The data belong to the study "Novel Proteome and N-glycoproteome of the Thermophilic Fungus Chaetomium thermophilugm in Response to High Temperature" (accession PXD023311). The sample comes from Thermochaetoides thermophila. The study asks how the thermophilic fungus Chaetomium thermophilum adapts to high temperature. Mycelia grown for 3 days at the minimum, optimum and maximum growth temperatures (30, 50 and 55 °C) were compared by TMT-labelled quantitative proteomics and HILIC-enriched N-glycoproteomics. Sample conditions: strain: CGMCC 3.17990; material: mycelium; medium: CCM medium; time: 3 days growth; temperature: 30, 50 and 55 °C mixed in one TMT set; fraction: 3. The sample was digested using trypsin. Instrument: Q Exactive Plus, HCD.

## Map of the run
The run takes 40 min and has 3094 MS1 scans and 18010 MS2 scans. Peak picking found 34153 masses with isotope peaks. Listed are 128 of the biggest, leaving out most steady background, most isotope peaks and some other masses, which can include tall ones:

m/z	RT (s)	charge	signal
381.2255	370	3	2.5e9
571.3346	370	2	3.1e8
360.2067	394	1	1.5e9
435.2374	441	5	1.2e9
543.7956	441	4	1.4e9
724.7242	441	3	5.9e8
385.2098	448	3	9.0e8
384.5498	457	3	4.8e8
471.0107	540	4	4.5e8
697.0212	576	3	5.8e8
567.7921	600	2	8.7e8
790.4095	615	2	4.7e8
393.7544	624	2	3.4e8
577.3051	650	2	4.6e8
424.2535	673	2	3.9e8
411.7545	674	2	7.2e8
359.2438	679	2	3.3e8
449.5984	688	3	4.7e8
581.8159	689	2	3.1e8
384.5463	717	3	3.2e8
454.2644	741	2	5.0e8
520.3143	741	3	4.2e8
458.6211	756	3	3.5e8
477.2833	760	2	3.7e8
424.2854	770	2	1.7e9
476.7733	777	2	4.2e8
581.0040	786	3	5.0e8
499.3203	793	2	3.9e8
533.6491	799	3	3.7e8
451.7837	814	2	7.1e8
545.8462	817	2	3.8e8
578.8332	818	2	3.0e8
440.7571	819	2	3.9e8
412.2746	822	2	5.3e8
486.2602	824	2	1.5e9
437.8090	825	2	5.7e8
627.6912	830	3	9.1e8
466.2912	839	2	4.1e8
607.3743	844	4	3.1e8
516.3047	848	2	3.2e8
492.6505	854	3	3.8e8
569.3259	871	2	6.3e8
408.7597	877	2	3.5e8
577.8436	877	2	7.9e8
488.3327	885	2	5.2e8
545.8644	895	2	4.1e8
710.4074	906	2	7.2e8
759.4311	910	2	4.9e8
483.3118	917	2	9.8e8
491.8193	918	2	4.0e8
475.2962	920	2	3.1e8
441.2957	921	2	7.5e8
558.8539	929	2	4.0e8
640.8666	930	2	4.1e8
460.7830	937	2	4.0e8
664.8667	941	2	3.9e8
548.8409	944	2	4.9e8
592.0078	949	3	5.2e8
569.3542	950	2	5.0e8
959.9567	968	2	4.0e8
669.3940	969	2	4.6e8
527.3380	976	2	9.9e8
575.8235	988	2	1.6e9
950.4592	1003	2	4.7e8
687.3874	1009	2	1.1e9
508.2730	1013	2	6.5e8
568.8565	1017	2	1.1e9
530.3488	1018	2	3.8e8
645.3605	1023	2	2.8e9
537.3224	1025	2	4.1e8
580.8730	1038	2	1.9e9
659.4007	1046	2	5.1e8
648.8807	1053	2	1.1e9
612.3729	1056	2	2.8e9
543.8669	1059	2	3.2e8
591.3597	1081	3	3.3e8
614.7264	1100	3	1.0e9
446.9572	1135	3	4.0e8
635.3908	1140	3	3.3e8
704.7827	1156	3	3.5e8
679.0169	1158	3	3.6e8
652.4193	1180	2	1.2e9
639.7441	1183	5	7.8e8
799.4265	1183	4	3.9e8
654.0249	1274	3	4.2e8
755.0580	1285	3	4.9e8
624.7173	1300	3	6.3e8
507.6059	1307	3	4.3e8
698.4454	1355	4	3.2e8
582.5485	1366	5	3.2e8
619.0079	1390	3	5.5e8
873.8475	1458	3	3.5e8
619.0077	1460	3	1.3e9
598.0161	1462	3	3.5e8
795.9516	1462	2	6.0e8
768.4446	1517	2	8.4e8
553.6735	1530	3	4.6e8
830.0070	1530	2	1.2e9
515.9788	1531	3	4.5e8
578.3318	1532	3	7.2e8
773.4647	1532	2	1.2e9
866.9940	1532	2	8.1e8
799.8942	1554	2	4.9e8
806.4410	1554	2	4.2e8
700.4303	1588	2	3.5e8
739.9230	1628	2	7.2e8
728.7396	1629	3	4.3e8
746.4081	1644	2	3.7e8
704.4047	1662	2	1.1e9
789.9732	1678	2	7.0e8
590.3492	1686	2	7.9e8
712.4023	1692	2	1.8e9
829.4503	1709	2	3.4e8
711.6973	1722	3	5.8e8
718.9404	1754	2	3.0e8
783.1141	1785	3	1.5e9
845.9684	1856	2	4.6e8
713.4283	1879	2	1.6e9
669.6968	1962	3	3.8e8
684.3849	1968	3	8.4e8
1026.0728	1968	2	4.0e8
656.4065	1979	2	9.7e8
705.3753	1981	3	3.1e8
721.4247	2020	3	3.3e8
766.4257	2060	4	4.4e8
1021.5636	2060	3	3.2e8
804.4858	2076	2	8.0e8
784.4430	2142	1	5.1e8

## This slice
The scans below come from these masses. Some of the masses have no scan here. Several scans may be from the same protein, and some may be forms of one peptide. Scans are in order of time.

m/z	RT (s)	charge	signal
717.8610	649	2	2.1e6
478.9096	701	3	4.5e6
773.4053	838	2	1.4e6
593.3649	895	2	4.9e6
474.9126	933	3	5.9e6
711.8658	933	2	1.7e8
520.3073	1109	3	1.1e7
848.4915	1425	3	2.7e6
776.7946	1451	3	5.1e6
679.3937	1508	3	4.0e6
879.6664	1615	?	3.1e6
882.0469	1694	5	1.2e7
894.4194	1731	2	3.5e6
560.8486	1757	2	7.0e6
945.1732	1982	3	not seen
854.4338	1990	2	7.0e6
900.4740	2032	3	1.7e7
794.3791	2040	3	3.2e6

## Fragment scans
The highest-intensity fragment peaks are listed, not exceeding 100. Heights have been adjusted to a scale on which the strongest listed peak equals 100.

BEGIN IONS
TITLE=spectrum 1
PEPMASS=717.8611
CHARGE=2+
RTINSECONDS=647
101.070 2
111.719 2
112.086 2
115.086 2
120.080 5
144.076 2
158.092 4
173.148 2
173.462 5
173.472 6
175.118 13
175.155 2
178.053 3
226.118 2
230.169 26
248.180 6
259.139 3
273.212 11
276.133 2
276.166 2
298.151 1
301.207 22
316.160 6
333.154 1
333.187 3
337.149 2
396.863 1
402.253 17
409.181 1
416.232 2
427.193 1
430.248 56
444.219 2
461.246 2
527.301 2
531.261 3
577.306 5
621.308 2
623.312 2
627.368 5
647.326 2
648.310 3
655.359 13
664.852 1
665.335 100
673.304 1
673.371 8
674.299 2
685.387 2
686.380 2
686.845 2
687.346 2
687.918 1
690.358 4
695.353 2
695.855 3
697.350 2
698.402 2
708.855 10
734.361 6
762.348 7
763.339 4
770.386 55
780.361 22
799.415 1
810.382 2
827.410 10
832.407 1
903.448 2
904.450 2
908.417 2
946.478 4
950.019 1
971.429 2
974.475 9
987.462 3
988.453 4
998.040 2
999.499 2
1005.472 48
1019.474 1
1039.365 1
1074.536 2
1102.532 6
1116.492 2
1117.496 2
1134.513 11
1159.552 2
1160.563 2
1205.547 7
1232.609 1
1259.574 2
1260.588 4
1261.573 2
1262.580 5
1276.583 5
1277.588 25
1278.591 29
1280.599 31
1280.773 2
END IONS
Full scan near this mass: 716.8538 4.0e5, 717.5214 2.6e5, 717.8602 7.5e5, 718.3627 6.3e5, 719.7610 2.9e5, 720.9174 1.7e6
What each peak is:
101.070: imm Q
112.086: imm R-NH3
120.080: imm F
158.092: y_1-NH3+
175.118: y_1+
226.118: internal PQ
230.169: whole tag
259.139: y_2-NH3+
273.212: a_1+
276.133: internal FQ
276.166: y_2+
301.207: b_1+
316.160: y_3-NH3+
333.154: internal GFQ
333.187: y_3+
402.253: a_2+
430.248: b_2+
444.219: y_4-NH3+
461.246: y_4+
527.301: b_3+
627.368: a_4+
647.326: y_6-H2O+
648.310: y_6-NH3+
655.359: b_4+
665.335: y_6+
708.855: precursor-H2O++
762.348: y_7-H2O+
763.339: y_7-NH3+
770.386: b_5+
780.361: y_7+
799.415: a_6+
810.382: b_6-NH3+
827.410: b_6+
908.417: y_8+
946.478: a_7+
974.475: b_7+
987.462: y_9-H2O+
988.453: y_9-NH3+
1005.472: y_9+
1074.536: a_8+
1102.532: b_8+
1117.496: y_10-NH3+
1134.513: y_10+
1159.552: b_9+
1160.563: b_9+ M+1
Sequence: [+229.1629]-AEPQDGFQGTR
Reliability: confident
Protein: NADH-ubiquinone oxidoreductase 49 kDa subunit-like protein (CTHT_0057080, G0SCG0, Chaetomium thermophilum)

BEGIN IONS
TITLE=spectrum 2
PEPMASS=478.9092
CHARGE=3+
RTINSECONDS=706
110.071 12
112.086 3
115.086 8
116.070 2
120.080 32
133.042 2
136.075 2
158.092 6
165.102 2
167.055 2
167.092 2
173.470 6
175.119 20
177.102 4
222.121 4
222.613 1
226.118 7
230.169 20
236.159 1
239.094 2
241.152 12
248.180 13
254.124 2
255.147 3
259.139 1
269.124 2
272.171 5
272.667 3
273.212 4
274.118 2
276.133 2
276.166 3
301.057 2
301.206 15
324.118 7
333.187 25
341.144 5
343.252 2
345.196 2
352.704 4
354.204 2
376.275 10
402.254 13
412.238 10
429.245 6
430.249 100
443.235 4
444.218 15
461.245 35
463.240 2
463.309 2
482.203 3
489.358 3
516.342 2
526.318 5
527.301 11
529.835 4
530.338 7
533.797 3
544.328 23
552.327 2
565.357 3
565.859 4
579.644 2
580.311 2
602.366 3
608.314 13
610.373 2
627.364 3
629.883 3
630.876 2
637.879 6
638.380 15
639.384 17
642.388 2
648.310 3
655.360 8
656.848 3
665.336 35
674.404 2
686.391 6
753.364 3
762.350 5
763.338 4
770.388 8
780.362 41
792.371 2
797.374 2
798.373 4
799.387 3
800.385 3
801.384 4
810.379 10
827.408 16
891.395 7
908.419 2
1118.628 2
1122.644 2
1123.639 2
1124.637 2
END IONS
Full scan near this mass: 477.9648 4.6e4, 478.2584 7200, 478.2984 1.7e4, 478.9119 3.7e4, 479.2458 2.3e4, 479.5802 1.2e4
The same neutral mass as scan 1, at another charge. The peaks in common include scan 1's b_6+, y_1+, y_2+, y_3+, y_4+, y_6+, y_7+ and y_8+.
What each peak is:
112.086: imm R-NH3
120.080: imm F
158.092: y_1-NH3+
175.119: y_1+
222.121: y_4-H2O++
222.613: y_4-NH3++
226.118: internal PQ
230.169: whole tag
259.139: y_2-NH3+
273.212: a_1+
276.133: internal FQ
276.166: y_2+
301.206: b_1+
333.187: y_3+
341.144: internal PQD
402.254: a_2+
412.238: b_2-H2O+
430.249: b_2+
443.235: y_4-H2O+
444.218: y_4-NH3+
461.245: y_4+
527.301: b_3+
608.314: y_5+
627.364: a_4+
648.310: y_6-NH3+
655.360: b_4+
665.336: y_6+
753.364: b_5-NH3+
762.350: y_7-H2O+
763.338: y_7-NH3+
770.388: b_5+
780.362: y_7+
810.379: b_6-NH3+
827.408: b_6+
891.395: y_8-NH3+
908.419: y_8+
Sequence: [+229.1629]-AEPQDGFQGTR
Reliability: confident
Protein: NADH-ubiquinone oxidoreductase 49 kDa subunit-like protein (CTHT_0057080, G0SCG0, Chaetomium thermophilum)

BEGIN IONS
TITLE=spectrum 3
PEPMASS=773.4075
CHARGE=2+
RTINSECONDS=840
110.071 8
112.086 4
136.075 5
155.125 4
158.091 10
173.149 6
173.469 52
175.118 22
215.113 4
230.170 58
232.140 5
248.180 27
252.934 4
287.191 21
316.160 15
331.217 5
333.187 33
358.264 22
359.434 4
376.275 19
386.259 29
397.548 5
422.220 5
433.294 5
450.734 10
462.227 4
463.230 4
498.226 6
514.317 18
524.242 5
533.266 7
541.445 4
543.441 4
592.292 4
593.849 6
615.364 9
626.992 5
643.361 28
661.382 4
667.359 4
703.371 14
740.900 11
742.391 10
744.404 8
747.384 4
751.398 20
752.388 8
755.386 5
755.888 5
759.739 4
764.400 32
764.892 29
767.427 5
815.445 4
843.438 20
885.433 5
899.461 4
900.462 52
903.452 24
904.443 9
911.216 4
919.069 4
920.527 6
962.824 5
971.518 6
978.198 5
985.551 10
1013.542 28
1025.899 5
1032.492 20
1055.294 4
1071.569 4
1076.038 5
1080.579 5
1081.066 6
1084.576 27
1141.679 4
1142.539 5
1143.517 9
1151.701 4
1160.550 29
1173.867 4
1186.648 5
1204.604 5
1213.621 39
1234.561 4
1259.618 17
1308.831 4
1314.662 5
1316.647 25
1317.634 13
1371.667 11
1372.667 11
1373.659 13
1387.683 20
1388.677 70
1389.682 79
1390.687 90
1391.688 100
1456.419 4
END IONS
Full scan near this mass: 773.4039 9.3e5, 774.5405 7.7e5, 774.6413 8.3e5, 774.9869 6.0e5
What each peak is:
112.086: imm R-NH3
158.091: y_1-NH3+
175.118: y_1+
215.113: y_2-NH3+
230.170: whole tag
232.140: y_2+
287.191: b_1+
316.160: y_3-NH3+
333.187: y_3+
358.264: a_2+
386.259: b_2+
462.227: y_4+
514.317: b_3+
533.266: y_5+
615.364: a_4+
643.361: b_4+
703.371: y_7+
764.400: precursor-H2O++
764.892: precursor-NH3++
815.445: a_6+
843.438: b_6+
885.433: y_9-H2O+
900.462: b_7+
903.452: y_9+
985.551: a_8+
1013.542: b_8+
1032.492: y_10+
1084.576: b_9+
1142.539: y_11-H2O+
1143.517: y_11-NH3+
1160.550: y_11+
1213.621: b_10+
1259.618: y_12+
1314.662: b_11+
Sequence: [+229.1629]-GVQEEAGLAETGR
Reliability: confident
Protein: ATP synthase subunit alpha (CTHT_0073120, G0SHR7, Chaetomium thermophilum)

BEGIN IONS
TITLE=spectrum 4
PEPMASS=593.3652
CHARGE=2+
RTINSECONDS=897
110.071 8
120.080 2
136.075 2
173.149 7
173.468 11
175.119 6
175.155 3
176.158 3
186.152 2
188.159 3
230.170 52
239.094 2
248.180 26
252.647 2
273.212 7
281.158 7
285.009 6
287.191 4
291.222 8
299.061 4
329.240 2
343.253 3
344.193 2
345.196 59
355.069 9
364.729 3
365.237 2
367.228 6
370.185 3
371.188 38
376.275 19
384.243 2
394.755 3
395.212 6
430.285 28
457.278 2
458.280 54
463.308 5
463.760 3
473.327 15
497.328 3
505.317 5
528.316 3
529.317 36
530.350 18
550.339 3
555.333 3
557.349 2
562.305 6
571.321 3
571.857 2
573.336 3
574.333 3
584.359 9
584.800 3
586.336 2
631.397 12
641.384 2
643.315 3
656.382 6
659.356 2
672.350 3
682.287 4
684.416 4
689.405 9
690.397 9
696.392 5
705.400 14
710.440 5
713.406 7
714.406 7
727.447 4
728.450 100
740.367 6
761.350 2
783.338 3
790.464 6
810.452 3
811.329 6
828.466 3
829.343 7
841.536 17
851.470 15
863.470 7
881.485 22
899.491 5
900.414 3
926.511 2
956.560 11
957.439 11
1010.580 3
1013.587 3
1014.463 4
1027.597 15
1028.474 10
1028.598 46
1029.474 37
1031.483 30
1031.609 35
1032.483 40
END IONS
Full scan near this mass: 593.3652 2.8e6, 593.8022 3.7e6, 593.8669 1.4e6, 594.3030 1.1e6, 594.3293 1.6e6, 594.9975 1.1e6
What each peak is:
230.170: whole tag
345.196: b_1+
364.729: y_5++
376.275: y_1+
430.285: a_2+
458.280: b_2+
473.327: y_2+
530.350: y_3+
555.333: b_3+
584.359: precursor-H2O++
631.397: y_4+
656.382: b_4+
710.440: y_5-H2O+
713.406: b_5+
728.450: y_5+
810.452: b_6+
841.536: y_6+
Sequence: [+229.1629]-DIPTGPK[+229.1629]
Reliability: confident
Protein: RNA helicase (CTHT_0054430, G0SBQ7, Chaetomium thermophilum)

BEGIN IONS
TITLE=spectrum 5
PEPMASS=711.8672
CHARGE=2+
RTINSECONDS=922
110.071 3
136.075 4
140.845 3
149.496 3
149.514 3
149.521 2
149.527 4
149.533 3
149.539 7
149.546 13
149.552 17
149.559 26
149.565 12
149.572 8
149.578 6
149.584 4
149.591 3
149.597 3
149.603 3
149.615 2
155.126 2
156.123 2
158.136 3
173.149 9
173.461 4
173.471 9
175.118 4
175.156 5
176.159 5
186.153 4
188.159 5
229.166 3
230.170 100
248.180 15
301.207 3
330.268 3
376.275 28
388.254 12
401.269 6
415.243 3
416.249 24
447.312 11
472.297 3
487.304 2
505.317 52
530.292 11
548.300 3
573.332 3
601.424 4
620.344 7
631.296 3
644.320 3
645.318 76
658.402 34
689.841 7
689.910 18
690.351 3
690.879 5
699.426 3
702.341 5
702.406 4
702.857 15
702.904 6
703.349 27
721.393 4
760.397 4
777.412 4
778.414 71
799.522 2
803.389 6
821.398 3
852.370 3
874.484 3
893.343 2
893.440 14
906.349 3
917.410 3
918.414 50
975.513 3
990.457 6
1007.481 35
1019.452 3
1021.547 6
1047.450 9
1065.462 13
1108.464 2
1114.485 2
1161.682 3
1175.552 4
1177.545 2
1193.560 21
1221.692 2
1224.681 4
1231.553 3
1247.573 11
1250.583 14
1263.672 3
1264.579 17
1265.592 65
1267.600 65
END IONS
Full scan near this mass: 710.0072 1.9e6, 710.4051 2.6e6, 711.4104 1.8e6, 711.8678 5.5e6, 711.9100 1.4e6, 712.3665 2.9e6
What each peak is:
230.170: whole tag
376.275: y_1+
388.254: a_1+
416.249: b_1+
487.304: y_2-H2O+
505.317: y_2+
530.292: b_2+
620.344: y_3+
645.318: b_3+
702.341: b_4+
702.857: precursor-H2O++
703.349: precursor-NH3++
721.393: y_4+
760.397: y_5-H2O+
778.414: y_5+
803.389: b_5+
893.440: y_6+
918.414: b_6+
990.457: y_7-NH3+
1007.481: y_7+
1047.450: b_7+
Sequence: [+229.1629]-WNN[+0.9840]GTDEK[+229.1629]
Reliability: confident
Protein: ATP synthase subunit alpha (CTHT_0073120, G0SHR7, Chaetomium thermophilum)

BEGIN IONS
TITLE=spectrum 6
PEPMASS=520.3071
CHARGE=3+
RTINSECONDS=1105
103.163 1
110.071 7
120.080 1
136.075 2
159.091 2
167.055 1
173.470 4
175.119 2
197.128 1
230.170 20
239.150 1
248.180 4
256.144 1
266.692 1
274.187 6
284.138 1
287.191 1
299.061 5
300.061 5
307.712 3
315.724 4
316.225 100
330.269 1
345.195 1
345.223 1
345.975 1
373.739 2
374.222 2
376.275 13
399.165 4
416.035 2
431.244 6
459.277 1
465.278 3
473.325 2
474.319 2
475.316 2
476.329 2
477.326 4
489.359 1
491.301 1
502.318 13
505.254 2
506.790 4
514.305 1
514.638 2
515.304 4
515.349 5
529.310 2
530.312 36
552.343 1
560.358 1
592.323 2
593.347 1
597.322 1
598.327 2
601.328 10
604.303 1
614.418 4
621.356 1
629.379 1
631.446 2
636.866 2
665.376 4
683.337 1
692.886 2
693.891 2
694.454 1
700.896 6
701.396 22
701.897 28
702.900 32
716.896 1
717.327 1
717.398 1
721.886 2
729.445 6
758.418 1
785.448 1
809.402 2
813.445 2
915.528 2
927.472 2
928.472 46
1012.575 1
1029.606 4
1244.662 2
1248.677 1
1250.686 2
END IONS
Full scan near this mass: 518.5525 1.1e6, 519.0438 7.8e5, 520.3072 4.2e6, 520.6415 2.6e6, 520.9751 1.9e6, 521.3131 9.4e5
What each peak is:
159.091: imm W
197.128: internal VP
230.170: whole tag
256.144: internal PW-CO
266.692: y_2++
284.138: internal PW
287.191: b_1+
307.712: y_3-NH3++
316.225: y_3++
373.739: y_4++
374.222: b_2+
376.275: y_1+
399.165: internal PWD
431.244: b_3+
502.318: a_4+
506.790: y_6-NH3++
514.305: precursor-H2O+++
514.638: precursor-H2O+++ M+1
515.304: y_6++
515.349: y_2-NH3+
530.312: b_4+
592.323: b_9++
593.347: y_8++
614.418: y_3-NH3+
631.446: y_3+
636.866: y_9++
729.445: y_4-NH3+
785.448: a_6+
813.445: b_6+
915.528: y_5-NH3+
928.472: b_7+
1012.575: y_6-NH3+
1029.606: y_6+
Sequence: [+229.1629]-GSGVPWDVRK[+229.1629]
Reliability: confident
Protein: NADH-ubiquinone oxidoreductase 49 kDa subunit-like protein (CTHT_0057080, G0SCG0, Chaetomium thermophilum)

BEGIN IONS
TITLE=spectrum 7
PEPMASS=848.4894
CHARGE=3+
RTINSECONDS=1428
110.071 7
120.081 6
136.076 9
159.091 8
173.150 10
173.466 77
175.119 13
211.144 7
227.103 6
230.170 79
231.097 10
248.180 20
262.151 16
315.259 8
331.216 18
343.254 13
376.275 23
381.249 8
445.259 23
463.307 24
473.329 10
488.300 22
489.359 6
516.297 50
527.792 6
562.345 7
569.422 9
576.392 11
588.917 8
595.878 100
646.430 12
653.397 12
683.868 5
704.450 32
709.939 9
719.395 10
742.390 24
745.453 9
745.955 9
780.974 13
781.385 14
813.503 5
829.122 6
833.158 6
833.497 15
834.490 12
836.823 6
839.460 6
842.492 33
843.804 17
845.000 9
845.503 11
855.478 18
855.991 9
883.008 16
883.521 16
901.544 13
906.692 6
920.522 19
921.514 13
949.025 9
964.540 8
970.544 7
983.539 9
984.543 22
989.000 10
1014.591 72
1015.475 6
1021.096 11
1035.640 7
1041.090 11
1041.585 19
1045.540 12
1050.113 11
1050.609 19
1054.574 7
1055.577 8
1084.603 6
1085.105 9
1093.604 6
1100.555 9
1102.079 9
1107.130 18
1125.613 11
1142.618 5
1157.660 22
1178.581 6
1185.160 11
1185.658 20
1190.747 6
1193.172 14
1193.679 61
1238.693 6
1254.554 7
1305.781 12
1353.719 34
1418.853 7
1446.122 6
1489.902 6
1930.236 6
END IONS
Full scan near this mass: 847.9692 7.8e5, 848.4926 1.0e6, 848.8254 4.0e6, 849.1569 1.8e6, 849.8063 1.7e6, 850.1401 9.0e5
What each peak is:
227.103: internal PE
230.170: whole tag
331.216: b_1+
376.275: y_1+
445.259: b_2+
463.307: y_2+
488.300: a_3+
516.297: b_3+
576.392: y_3+
595.878: y_7++
653.397: y_8++
704.450: y_5+
709.939: y_9++
742.390: b_5+
745.453: y_10++
745.955: y_10++ M+1
780.974: y_11++
833.497: y_6+
842.492: precursor-H2O+++
845.000: y_12++
845.503: y_12++ M+1
855.478: b_6+
855.991: b_12++
901.544: y_13++
920.522: b_13++
949.025: b_14++
983.539: b_7+
984.543: b_15++
1014.591: y_15++
1041.090: b_16++
1041.585: y_16-NH3++
1050.113: y_16++
1050.609: y_16++ M+1
1054.574: b_8+
1055.577: b_8+ M+1
1084.603: b_17++
1085.105: b_17++ M+1
1107.130: y_17++
1125.613: b_9+
1190.747: y_7+
1238.693: b_10+
1305.781: y_8+
1353.719: b_11+
1418.853: y_9+
1489.902: y_10+
Sequence: [+229.1629]-TNAPEIQAAIDK[+229.1629]EGAISK[+229.1629]
Reliability: confident
Protein: ATP synthase subunit alpha (CTHT_0073120, G0SHR7, Chaetomium thermophilum)

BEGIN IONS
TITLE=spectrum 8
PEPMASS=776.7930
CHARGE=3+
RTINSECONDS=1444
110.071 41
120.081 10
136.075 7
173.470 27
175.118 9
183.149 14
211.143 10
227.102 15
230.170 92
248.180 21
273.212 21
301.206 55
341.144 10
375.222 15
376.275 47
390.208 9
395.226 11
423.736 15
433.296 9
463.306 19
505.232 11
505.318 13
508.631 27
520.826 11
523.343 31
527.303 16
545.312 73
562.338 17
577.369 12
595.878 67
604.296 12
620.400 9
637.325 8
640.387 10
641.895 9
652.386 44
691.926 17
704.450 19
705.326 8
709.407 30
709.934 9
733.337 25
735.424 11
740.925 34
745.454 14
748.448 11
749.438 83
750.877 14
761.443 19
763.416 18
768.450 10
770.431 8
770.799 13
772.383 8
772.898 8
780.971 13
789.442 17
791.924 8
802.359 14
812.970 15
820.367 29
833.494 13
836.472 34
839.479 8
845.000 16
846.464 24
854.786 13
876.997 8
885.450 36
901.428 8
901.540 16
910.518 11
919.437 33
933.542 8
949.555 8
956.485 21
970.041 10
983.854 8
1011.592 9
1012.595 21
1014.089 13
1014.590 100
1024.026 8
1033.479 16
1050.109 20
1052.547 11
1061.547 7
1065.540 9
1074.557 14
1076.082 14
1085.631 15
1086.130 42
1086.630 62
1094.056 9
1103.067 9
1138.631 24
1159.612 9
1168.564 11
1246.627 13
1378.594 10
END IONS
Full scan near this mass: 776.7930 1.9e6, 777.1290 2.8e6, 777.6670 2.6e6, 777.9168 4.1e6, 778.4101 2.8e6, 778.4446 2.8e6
Against scan 7, this peptide measures about 215.09 Da lighter. Shared peaks include scan 7's y_6+, y_7++, y_9++, y_10++, y_11++, y_12++, y_13++ and y_15++. Shifted by that mass: that scan's b_3+ to 301.206 (b_1+ here), b_5+ to 527.303 (b_3+ here), b_6+ to 640.387 (b_4+ here), b_7+ to 768.450 (b_5+ here), b_8+ to 839.479 (b_6+ here).
What each peak is:
230.170: whole tag
273.212: a_1+
301.206: b_1+
376.275: y_1+
463.306: y_2+
527.303: b_3+
595.878: y_7++
640.387: b_4+
704.450: y_5+
709.934: y_9++
745.454: y_10++
748.448: b_10++
768.450: b_5+
770.799: precursor-H2O+++
780.971: y_11++
812.970: b_11++
833.494: y_6+
839.479: b_6+
845.000: y_12++
876.997: b_13++
901.540: y_13++
910.518: b_7+
933.542: b_14++
1014.590: y_15++
1138.631: b_9+
Sequence: [+229.1629]-APEIQAAIDK[+229.1629]EGAISK[+229.1629]
Reliability: confident
Protein: ATP synthase subunit alpha (CTHT_0073120, G0SHR7, Chaetomium thermophilum)

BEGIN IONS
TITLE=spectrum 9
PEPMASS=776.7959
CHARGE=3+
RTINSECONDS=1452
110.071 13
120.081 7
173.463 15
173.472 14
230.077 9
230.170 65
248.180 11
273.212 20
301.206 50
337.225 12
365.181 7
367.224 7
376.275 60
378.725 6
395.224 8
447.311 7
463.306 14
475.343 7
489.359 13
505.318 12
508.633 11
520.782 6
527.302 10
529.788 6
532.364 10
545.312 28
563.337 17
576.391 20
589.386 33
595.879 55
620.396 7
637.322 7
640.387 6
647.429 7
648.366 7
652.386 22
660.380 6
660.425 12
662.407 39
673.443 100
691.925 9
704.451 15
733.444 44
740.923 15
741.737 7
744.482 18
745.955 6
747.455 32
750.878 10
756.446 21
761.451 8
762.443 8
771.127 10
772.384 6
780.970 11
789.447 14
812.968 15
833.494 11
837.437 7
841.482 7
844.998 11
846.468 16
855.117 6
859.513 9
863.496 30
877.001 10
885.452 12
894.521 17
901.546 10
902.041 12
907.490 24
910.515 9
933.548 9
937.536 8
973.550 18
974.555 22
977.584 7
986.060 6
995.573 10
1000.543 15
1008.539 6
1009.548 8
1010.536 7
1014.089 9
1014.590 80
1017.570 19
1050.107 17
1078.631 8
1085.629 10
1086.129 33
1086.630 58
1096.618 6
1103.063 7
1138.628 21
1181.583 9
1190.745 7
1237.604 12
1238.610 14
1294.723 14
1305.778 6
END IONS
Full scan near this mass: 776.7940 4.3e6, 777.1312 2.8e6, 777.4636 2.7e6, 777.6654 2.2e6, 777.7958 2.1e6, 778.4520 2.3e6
The same precursor as scan 8 and at about the same time. The peaks in common include scan 8's y_2+, y_5+, y_6+, y_7++, y_11++, y_12++, y_13++ and y_15++.
What each peak is:
230.170: whole tag
273.212: a_1+
301.206: b_1+
376.275: y_1+
463.306: y_2+
527.302: b_3+
576.391: y_3+
595.879: y_7++
640.387: b_4+
647.429: y_4+
704.451: y_5+
771.127: precursor-NH3+++
780.970: y_11++
812.968: b_11++
833.494: y_6+
841.482: b_12++
844.998: y_12++
877.001: b_13++
901.546: y_13++
902.041: y_13++ M+1
910.515: b_7+
933.548: b_14++
1014.590: y_15++
1138.628: b_9+
1190.745: y_7+
1305.778: y_8+
Sequence: [+229.1629]-APEIQAAIDK[+229.1629]EGAISK[+229.1629]
Reliability: confident
Protein: ATP synthase subunit alpha (CTHT_0073120, G0SHR7, Chaetomium thermophilum)

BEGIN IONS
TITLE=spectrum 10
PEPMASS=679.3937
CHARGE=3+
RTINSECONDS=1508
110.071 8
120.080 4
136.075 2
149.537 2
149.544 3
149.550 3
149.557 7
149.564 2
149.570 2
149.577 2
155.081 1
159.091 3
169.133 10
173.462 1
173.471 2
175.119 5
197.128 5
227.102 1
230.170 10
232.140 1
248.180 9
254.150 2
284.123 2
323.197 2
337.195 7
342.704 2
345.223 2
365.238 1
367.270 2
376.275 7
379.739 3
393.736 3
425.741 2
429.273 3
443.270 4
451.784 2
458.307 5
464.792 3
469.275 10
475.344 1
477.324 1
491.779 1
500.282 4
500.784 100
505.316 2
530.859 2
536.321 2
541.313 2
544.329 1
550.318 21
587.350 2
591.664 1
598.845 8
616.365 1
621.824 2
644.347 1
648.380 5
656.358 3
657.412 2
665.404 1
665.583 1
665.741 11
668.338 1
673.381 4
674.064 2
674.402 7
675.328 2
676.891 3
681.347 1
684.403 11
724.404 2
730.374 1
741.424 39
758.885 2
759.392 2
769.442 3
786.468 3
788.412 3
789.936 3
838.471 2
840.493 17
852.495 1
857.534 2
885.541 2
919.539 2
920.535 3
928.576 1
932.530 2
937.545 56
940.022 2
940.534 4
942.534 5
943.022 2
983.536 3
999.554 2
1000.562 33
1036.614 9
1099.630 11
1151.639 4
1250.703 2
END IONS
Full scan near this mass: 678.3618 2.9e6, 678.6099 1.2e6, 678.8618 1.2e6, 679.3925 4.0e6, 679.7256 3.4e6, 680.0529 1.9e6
What each peak is:
155.081: internal GP
169.133: internal VP-CO
175.119: y_1+
197.128: internal VP
227.102: internal PE
230.170: whole tag
232.140: y_2+
254.150: internal PVG
284.123: internal GPE
337.195: b_4++
342.704: y_6++
345.223: y_3+
393.736: b_5++
443.270: b_6++
458.307: y_4+
469.275: y_9++
491.779: b_7-H2O++
500.784: b_7++
541.313: b_8-H2O++
550.318: b_8++
587.350: y_5+
598.845: b_9++
648.380: b_10++
656.358: b_4-NH3+
673.381: b_4+
676.891: b_11++
684.403: y_6+
724.404: y_7-NH3+
741.424: y_7+
769.442: b_5-NH3+
786.468: b_5+
789.936: b_13++
840.493: y_8+
857.534: a_6+
885.541: b_6+
919.539: y_9-H2O+
937.545: y_9+
983.536: b_7-NH3+
1000.562: b_7+
1036.614: y_10+
1099.630: b_8+
1151.639: y_11+
1250.703: y_12+
Sequence: [+229.1629]-RTGEIVDVPVGPELLGR
Reliability: confident
Protein: ATP synthase subunit alpha (CTHT_0073120, G0SHR7, Chaetomium thermophilum)

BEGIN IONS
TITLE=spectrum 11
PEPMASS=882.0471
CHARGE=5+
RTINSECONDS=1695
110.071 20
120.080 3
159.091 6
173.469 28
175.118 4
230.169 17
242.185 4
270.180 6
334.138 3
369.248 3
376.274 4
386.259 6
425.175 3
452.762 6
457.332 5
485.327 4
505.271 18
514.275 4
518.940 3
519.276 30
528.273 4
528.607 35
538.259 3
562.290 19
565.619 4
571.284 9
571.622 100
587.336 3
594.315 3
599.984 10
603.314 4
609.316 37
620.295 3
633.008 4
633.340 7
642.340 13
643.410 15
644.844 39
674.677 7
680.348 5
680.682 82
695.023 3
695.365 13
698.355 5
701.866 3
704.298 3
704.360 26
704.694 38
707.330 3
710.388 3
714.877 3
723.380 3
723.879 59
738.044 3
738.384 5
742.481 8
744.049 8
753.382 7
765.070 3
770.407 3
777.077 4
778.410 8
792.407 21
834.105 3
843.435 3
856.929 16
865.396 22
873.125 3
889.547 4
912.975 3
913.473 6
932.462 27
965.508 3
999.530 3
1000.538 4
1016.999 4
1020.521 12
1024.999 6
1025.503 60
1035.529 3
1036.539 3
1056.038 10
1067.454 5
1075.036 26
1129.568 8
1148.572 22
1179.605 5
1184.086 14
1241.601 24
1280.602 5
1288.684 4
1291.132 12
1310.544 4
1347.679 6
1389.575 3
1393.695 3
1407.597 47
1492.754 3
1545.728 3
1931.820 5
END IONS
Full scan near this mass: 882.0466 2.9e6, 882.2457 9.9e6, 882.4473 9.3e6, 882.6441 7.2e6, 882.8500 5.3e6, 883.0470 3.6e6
What each peak is: nothing assigned
Sequence: no confident match

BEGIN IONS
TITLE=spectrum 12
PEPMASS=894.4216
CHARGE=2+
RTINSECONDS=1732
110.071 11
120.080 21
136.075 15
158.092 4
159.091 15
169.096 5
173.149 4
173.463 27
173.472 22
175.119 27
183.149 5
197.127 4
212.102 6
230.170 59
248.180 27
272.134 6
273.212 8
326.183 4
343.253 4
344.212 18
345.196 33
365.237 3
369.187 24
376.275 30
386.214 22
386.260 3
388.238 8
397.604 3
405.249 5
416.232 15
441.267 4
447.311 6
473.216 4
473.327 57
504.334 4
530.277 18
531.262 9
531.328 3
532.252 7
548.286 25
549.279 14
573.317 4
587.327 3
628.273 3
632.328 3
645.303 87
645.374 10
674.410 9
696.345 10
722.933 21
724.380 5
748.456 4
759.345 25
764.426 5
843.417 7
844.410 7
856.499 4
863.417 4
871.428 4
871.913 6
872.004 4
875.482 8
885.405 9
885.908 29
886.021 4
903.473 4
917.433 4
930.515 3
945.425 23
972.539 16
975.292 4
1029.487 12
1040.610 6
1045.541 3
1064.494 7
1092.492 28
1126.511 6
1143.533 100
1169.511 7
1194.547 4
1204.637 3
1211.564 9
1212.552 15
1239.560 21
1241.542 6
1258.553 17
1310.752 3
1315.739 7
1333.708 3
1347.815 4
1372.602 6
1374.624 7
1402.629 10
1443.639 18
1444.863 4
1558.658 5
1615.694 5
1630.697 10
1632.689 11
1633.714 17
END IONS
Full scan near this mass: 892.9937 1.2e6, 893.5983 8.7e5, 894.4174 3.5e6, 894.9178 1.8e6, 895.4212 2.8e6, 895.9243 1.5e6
What each peak is:
120.080: imm F
136.075: imm Y
158.092: y_1-NH3+
159.091: imm W
175.119: y_1+
212.102: internal PN
230.170: whole tag
272.134: y_2-NH3+
345.196: b_1+
369.187: y_3-NH3+
386.214: y_3+
388.238: a_2+
416.232: b_2+
530.277: b_3+
531.262: y_4-H2O+
532.252: y_4-NH3+
549.279: y_4+
628.273: b_4-NH3+
645.303: b_4+
696.345: y_5+
759.345: b_5+
843.417: y_6+
885.405: precursor-H2O++
885.908: precursor-NH3++
917.433: a_6+
945.425: b_6+
1029.487: y_7+
1064.494: a_7+
1092.492: b_7+
1126.511: y_8-NH3+
1143.533: y_8+
1211.564: a_8+
1239.560: b_8+
1241.542: y_9-NH3+
1258.553: y_9+
1372.602: y_10+
1374.624: a_9+
1402.629: b_9+
1443.639: y_11+
Sequence: [+229.1629]-DANN[+0.9840]NWFFYPNR
Reliability: confident
Protein: Dolichyl-phosphate-mannose--protein mannosyltransferase (CTHT_0008630, G0S039, Chaetomium thermophilum)

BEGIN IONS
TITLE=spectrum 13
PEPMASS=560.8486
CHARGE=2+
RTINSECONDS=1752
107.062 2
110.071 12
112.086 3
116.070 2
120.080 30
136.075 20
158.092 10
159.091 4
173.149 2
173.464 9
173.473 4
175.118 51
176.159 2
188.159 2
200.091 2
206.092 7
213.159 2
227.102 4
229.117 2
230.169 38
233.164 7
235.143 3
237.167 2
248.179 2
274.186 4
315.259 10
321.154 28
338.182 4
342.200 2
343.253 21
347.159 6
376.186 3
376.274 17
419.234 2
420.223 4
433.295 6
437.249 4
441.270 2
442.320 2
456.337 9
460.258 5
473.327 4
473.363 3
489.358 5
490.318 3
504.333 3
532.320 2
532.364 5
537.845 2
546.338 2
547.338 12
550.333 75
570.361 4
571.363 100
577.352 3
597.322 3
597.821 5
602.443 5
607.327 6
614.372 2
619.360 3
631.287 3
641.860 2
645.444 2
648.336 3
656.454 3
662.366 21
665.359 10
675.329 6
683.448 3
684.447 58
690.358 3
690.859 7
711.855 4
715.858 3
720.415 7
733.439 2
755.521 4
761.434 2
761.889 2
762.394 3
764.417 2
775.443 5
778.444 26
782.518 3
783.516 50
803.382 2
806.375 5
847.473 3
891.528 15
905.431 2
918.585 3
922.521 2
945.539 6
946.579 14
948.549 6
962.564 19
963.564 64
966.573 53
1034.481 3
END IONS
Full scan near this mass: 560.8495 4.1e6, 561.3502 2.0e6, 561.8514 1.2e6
What each peak is:
112.086: imm R-NH3
136.075: imm Y
158.092: y_1-NH3+
175.118: y_1+
213.159: internal IV
229.117: internal LD
230.169: whole tag
315.259: a_1+
321.154: y_2-NH3+
338.182: y_2+
342.200: internal LDI
343.253: b_1+
420.223: y_3-NH3+
437.249: y_3+
441.270: internal LDIV
456.337: b_2+
532.320: y_4-H2O+
550.333: y_4+
571.363: b_3+
648.336: y_5-NH3+
656.454: a_4+
665.359: y_5+
684.447: b_4+
755.521: a_5+
778.444: y_6+
783.516: b_5+
918.585: a_6+
946.579: b_6+
Sequence: [+229.1629]-LLDIVYR
Reliability: probable
Other contenders: [+229.1629]-LIDLVYR (unlikely)
Protein: RNA helicase (CTHT_0054430, G0SBQ7, Chaetomium thermophilum)

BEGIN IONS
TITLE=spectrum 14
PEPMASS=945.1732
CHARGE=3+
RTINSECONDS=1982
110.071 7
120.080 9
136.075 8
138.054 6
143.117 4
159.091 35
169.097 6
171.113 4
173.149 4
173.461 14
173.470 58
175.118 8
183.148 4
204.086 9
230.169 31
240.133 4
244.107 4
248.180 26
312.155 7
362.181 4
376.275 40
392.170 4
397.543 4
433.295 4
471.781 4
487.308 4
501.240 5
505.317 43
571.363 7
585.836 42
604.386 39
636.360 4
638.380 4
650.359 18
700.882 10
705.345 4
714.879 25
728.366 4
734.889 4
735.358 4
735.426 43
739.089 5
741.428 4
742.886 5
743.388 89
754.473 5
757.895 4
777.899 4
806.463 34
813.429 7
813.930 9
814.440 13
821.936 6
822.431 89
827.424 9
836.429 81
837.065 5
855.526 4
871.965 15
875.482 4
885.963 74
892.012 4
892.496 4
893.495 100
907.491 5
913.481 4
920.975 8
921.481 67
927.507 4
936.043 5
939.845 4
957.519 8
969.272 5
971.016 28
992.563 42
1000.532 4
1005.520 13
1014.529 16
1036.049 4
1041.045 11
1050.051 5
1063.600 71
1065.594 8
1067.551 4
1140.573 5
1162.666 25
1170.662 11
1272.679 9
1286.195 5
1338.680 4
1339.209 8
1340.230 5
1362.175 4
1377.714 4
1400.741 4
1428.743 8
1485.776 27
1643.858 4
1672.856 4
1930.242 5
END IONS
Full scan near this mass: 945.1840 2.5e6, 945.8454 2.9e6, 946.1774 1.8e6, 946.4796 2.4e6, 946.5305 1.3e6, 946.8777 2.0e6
What each peak is:
143.117: internal VA-CO
159.091: imm W
169.097: internal AP
171.113: internal VA
230.169: whole tag
244.107: internal GW
376.275: y_1+
471.781: b_7++
487.308: y_2-H2O+
505.317: y_2+
585.836: b_9++
604.386: y_3+
638.380: b_4-NH3+
650.359: b_10++
714.879: b_11++
735.426: y_4+
743.388: b_12++
754.473: b_5+
806.463: y_5+
827.424: b_13-H2O++
836.429: b_13++
855.526: b_6+
875.482: y_6-H2O+
885.963: b_14++
893.495: y_6+
921.481: b_15++
971.016: b_16++
992.563: y_7+
1005.520: b_17-H2O++
1014.529: b_17++
1041.045: b_18-H2O++
1050.051: b_18++
1063.600: y_8+
1140.573: y_19++
1162.666: y_9+
1170.662: b_9+
1428.743: b_11+
1485.776: b_12+
Sequence: [+229.1629]-RAPTVTSLDEEGWVAVSAMVEK[+229.1629]
Reliability: confident
Protein: ATP phosphoribosyltransferase (CTHT_0059680, G0SET9, Chaetomium thermophilum)

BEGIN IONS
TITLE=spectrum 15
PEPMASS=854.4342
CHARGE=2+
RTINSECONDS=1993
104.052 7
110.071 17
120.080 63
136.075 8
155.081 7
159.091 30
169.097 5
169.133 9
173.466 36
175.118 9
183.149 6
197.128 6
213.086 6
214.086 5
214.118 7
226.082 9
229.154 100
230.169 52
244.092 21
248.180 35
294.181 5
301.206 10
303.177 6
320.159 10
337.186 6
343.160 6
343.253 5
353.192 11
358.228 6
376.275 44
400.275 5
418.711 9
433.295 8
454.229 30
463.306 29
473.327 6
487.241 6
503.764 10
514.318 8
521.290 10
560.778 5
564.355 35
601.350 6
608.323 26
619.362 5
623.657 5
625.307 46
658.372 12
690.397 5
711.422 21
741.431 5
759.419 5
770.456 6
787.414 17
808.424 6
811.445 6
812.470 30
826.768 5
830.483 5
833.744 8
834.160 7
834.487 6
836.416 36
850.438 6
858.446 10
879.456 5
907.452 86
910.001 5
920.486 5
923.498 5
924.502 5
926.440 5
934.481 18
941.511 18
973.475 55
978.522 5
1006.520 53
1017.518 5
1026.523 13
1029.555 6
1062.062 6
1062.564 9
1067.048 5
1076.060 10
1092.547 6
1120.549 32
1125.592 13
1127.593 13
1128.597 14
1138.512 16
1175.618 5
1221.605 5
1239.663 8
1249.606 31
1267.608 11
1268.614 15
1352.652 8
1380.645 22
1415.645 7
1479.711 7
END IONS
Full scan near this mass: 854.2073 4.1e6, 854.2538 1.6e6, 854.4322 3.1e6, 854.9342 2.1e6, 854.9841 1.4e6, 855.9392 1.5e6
What each peak is:
104.052: imm M
136.075: imm Y
229.154: y_2+
230.169: whole tag
343.160: internal VNE
358.228: b_1+
521.290: b_2+
608.323: b_3+
808.424: a_5+
836.416: b_5+
879.456: a_6+
907.452: b_6+
978.522: a_7+
1006.520: b_7+
1221.605: a_9+
1249.606: b_9+
1352.652: a_10+
1380.645: b_10+
1479.711: b_11+
Sequence: [+229.1629]-QYSPMAVNEMVPL
Reliability: confident
Protein: ATP synthase subunit alpha (CTHT_0073120, G0SHR7, Chaetomium thermophilum)

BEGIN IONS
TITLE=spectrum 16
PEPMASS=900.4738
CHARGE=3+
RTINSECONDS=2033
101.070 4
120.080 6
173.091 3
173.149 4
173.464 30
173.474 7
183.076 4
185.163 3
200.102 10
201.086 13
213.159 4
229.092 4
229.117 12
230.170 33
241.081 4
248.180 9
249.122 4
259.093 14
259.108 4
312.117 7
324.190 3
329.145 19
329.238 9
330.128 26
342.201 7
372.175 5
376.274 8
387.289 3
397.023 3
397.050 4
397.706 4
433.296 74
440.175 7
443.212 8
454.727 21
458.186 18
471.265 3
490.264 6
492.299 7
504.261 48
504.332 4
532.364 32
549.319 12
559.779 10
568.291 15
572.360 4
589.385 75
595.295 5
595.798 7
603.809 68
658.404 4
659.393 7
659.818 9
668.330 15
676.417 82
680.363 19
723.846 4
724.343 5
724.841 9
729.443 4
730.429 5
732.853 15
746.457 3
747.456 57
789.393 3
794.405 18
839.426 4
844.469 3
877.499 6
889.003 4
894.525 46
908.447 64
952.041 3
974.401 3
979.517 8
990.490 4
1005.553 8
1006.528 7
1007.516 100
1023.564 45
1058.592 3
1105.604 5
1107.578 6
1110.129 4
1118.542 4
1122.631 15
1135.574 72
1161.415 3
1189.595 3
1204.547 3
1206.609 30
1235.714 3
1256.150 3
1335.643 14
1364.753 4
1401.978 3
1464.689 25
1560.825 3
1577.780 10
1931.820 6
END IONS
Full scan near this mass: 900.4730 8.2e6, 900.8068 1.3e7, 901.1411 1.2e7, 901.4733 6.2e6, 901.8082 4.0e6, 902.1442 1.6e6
What each peak is: nothing assigned
Sequence: unidentified

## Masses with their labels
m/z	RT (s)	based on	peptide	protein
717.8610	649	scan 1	[+229.1629]-AEPQDGFQGTR	NADH-ubiquinone oxidoreductase 49 kDa subunit-like protein (G0SCG0)
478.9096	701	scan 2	[+229.1629]-AEPQDGFQGTR	NADH-ubiquinone oxidoreductase 49 kDa subunit-like protein (G0SCG0)
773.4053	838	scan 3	[+229.1629]-GVQEEAGLAETGR	ATP synthase subunit alpha (G0SHR7)
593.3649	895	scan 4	[+229.1629]-DIPTGPK[+229.1629]	RNA helicase (G0SBQ7)
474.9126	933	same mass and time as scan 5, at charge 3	[+229.1629]-WNN[+0.9840]GTDEK[+229.1629]	ATP synthase subunit alpha (G0SHR7)
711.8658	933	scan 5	[+229.1629]-WNN[+0.9840]GTDEK[+229.1629]	ATP synthase subunit alpha (G0SHR7)
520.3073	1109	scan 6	[+229.1629]-GSGVPWDVRK[+229.1629]	NADH-ubiquinone oxidoreductase 49 kDa subunit-like protein (G0SCG0)
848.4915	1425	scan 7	[+229.1629]-TNAPEIQAAIDK[+229.1629]EGAISK[+229.1629]	ATP synthase subunit alpha (G0SHR7)
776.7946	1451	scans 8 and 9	[+229.1629]-APEIQAAIDK[+229.1629]EGAISK[+229.1629]	ATP synthase subunit alpha (G0SHR7)
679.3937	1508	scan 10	[+229.1629]-RTGEIVDVPVGPELLGR	ATP synthase subunit alpha (G0SHR7)
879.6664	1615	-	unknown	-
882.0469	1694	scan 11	unknown	-
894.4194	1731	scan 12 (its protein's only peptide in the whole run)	[+229.1629]-DANN[+0.9840]NWFFYPNR	Dolichyl-phosphate-mannose--protein mannosyltransferase (G0S039) (rests on one peptide)
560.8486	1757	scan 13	[+229.1629]-LLDIVYR	RNA helicase (G0SBQ7)
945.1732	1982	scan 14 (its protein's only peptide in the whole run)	[+229.1629]-RAPTVTSLDEEGWVAVSAMVEK[+229.1629]	ATP phosphoribosyltransferase (G0SET9) (rests on one peptide)
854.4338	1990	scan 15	[+229.1629]-QYSPMAVNEMVPL	ATP synthase subunit alpha (G0SHR7)
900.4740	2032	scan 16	unknown	-
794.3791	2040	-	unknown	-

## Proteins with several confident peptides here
- Scans 1, 2 and 6: 2 peptides of NADH-ubiquinone oxidoreductase 49 kDa subunit-like protein (CTHT_0057080, G0SCG0, Chaetomium thermophilum). These scans cover residues 57-67 and 338-347 of its 506 residues.
- Scans 3, 5, 7, 8, 9, 10 and 15: 6 peptides of ATP synthase subunit alpha (CTHT_0073120, G0SHR7, Chaetomium thermophilum). These scans cover residues 59-71, 131-147, 230-237, 473-485 and 515-532 of its 552 residues.
- Scans 4 and 13: 2 peptides of RNA helicase (CTHT_0054430, G0SBQ7, Chaetomium thermophilum). These scans cover residues 97-103 and 287-293 of its 709 residues.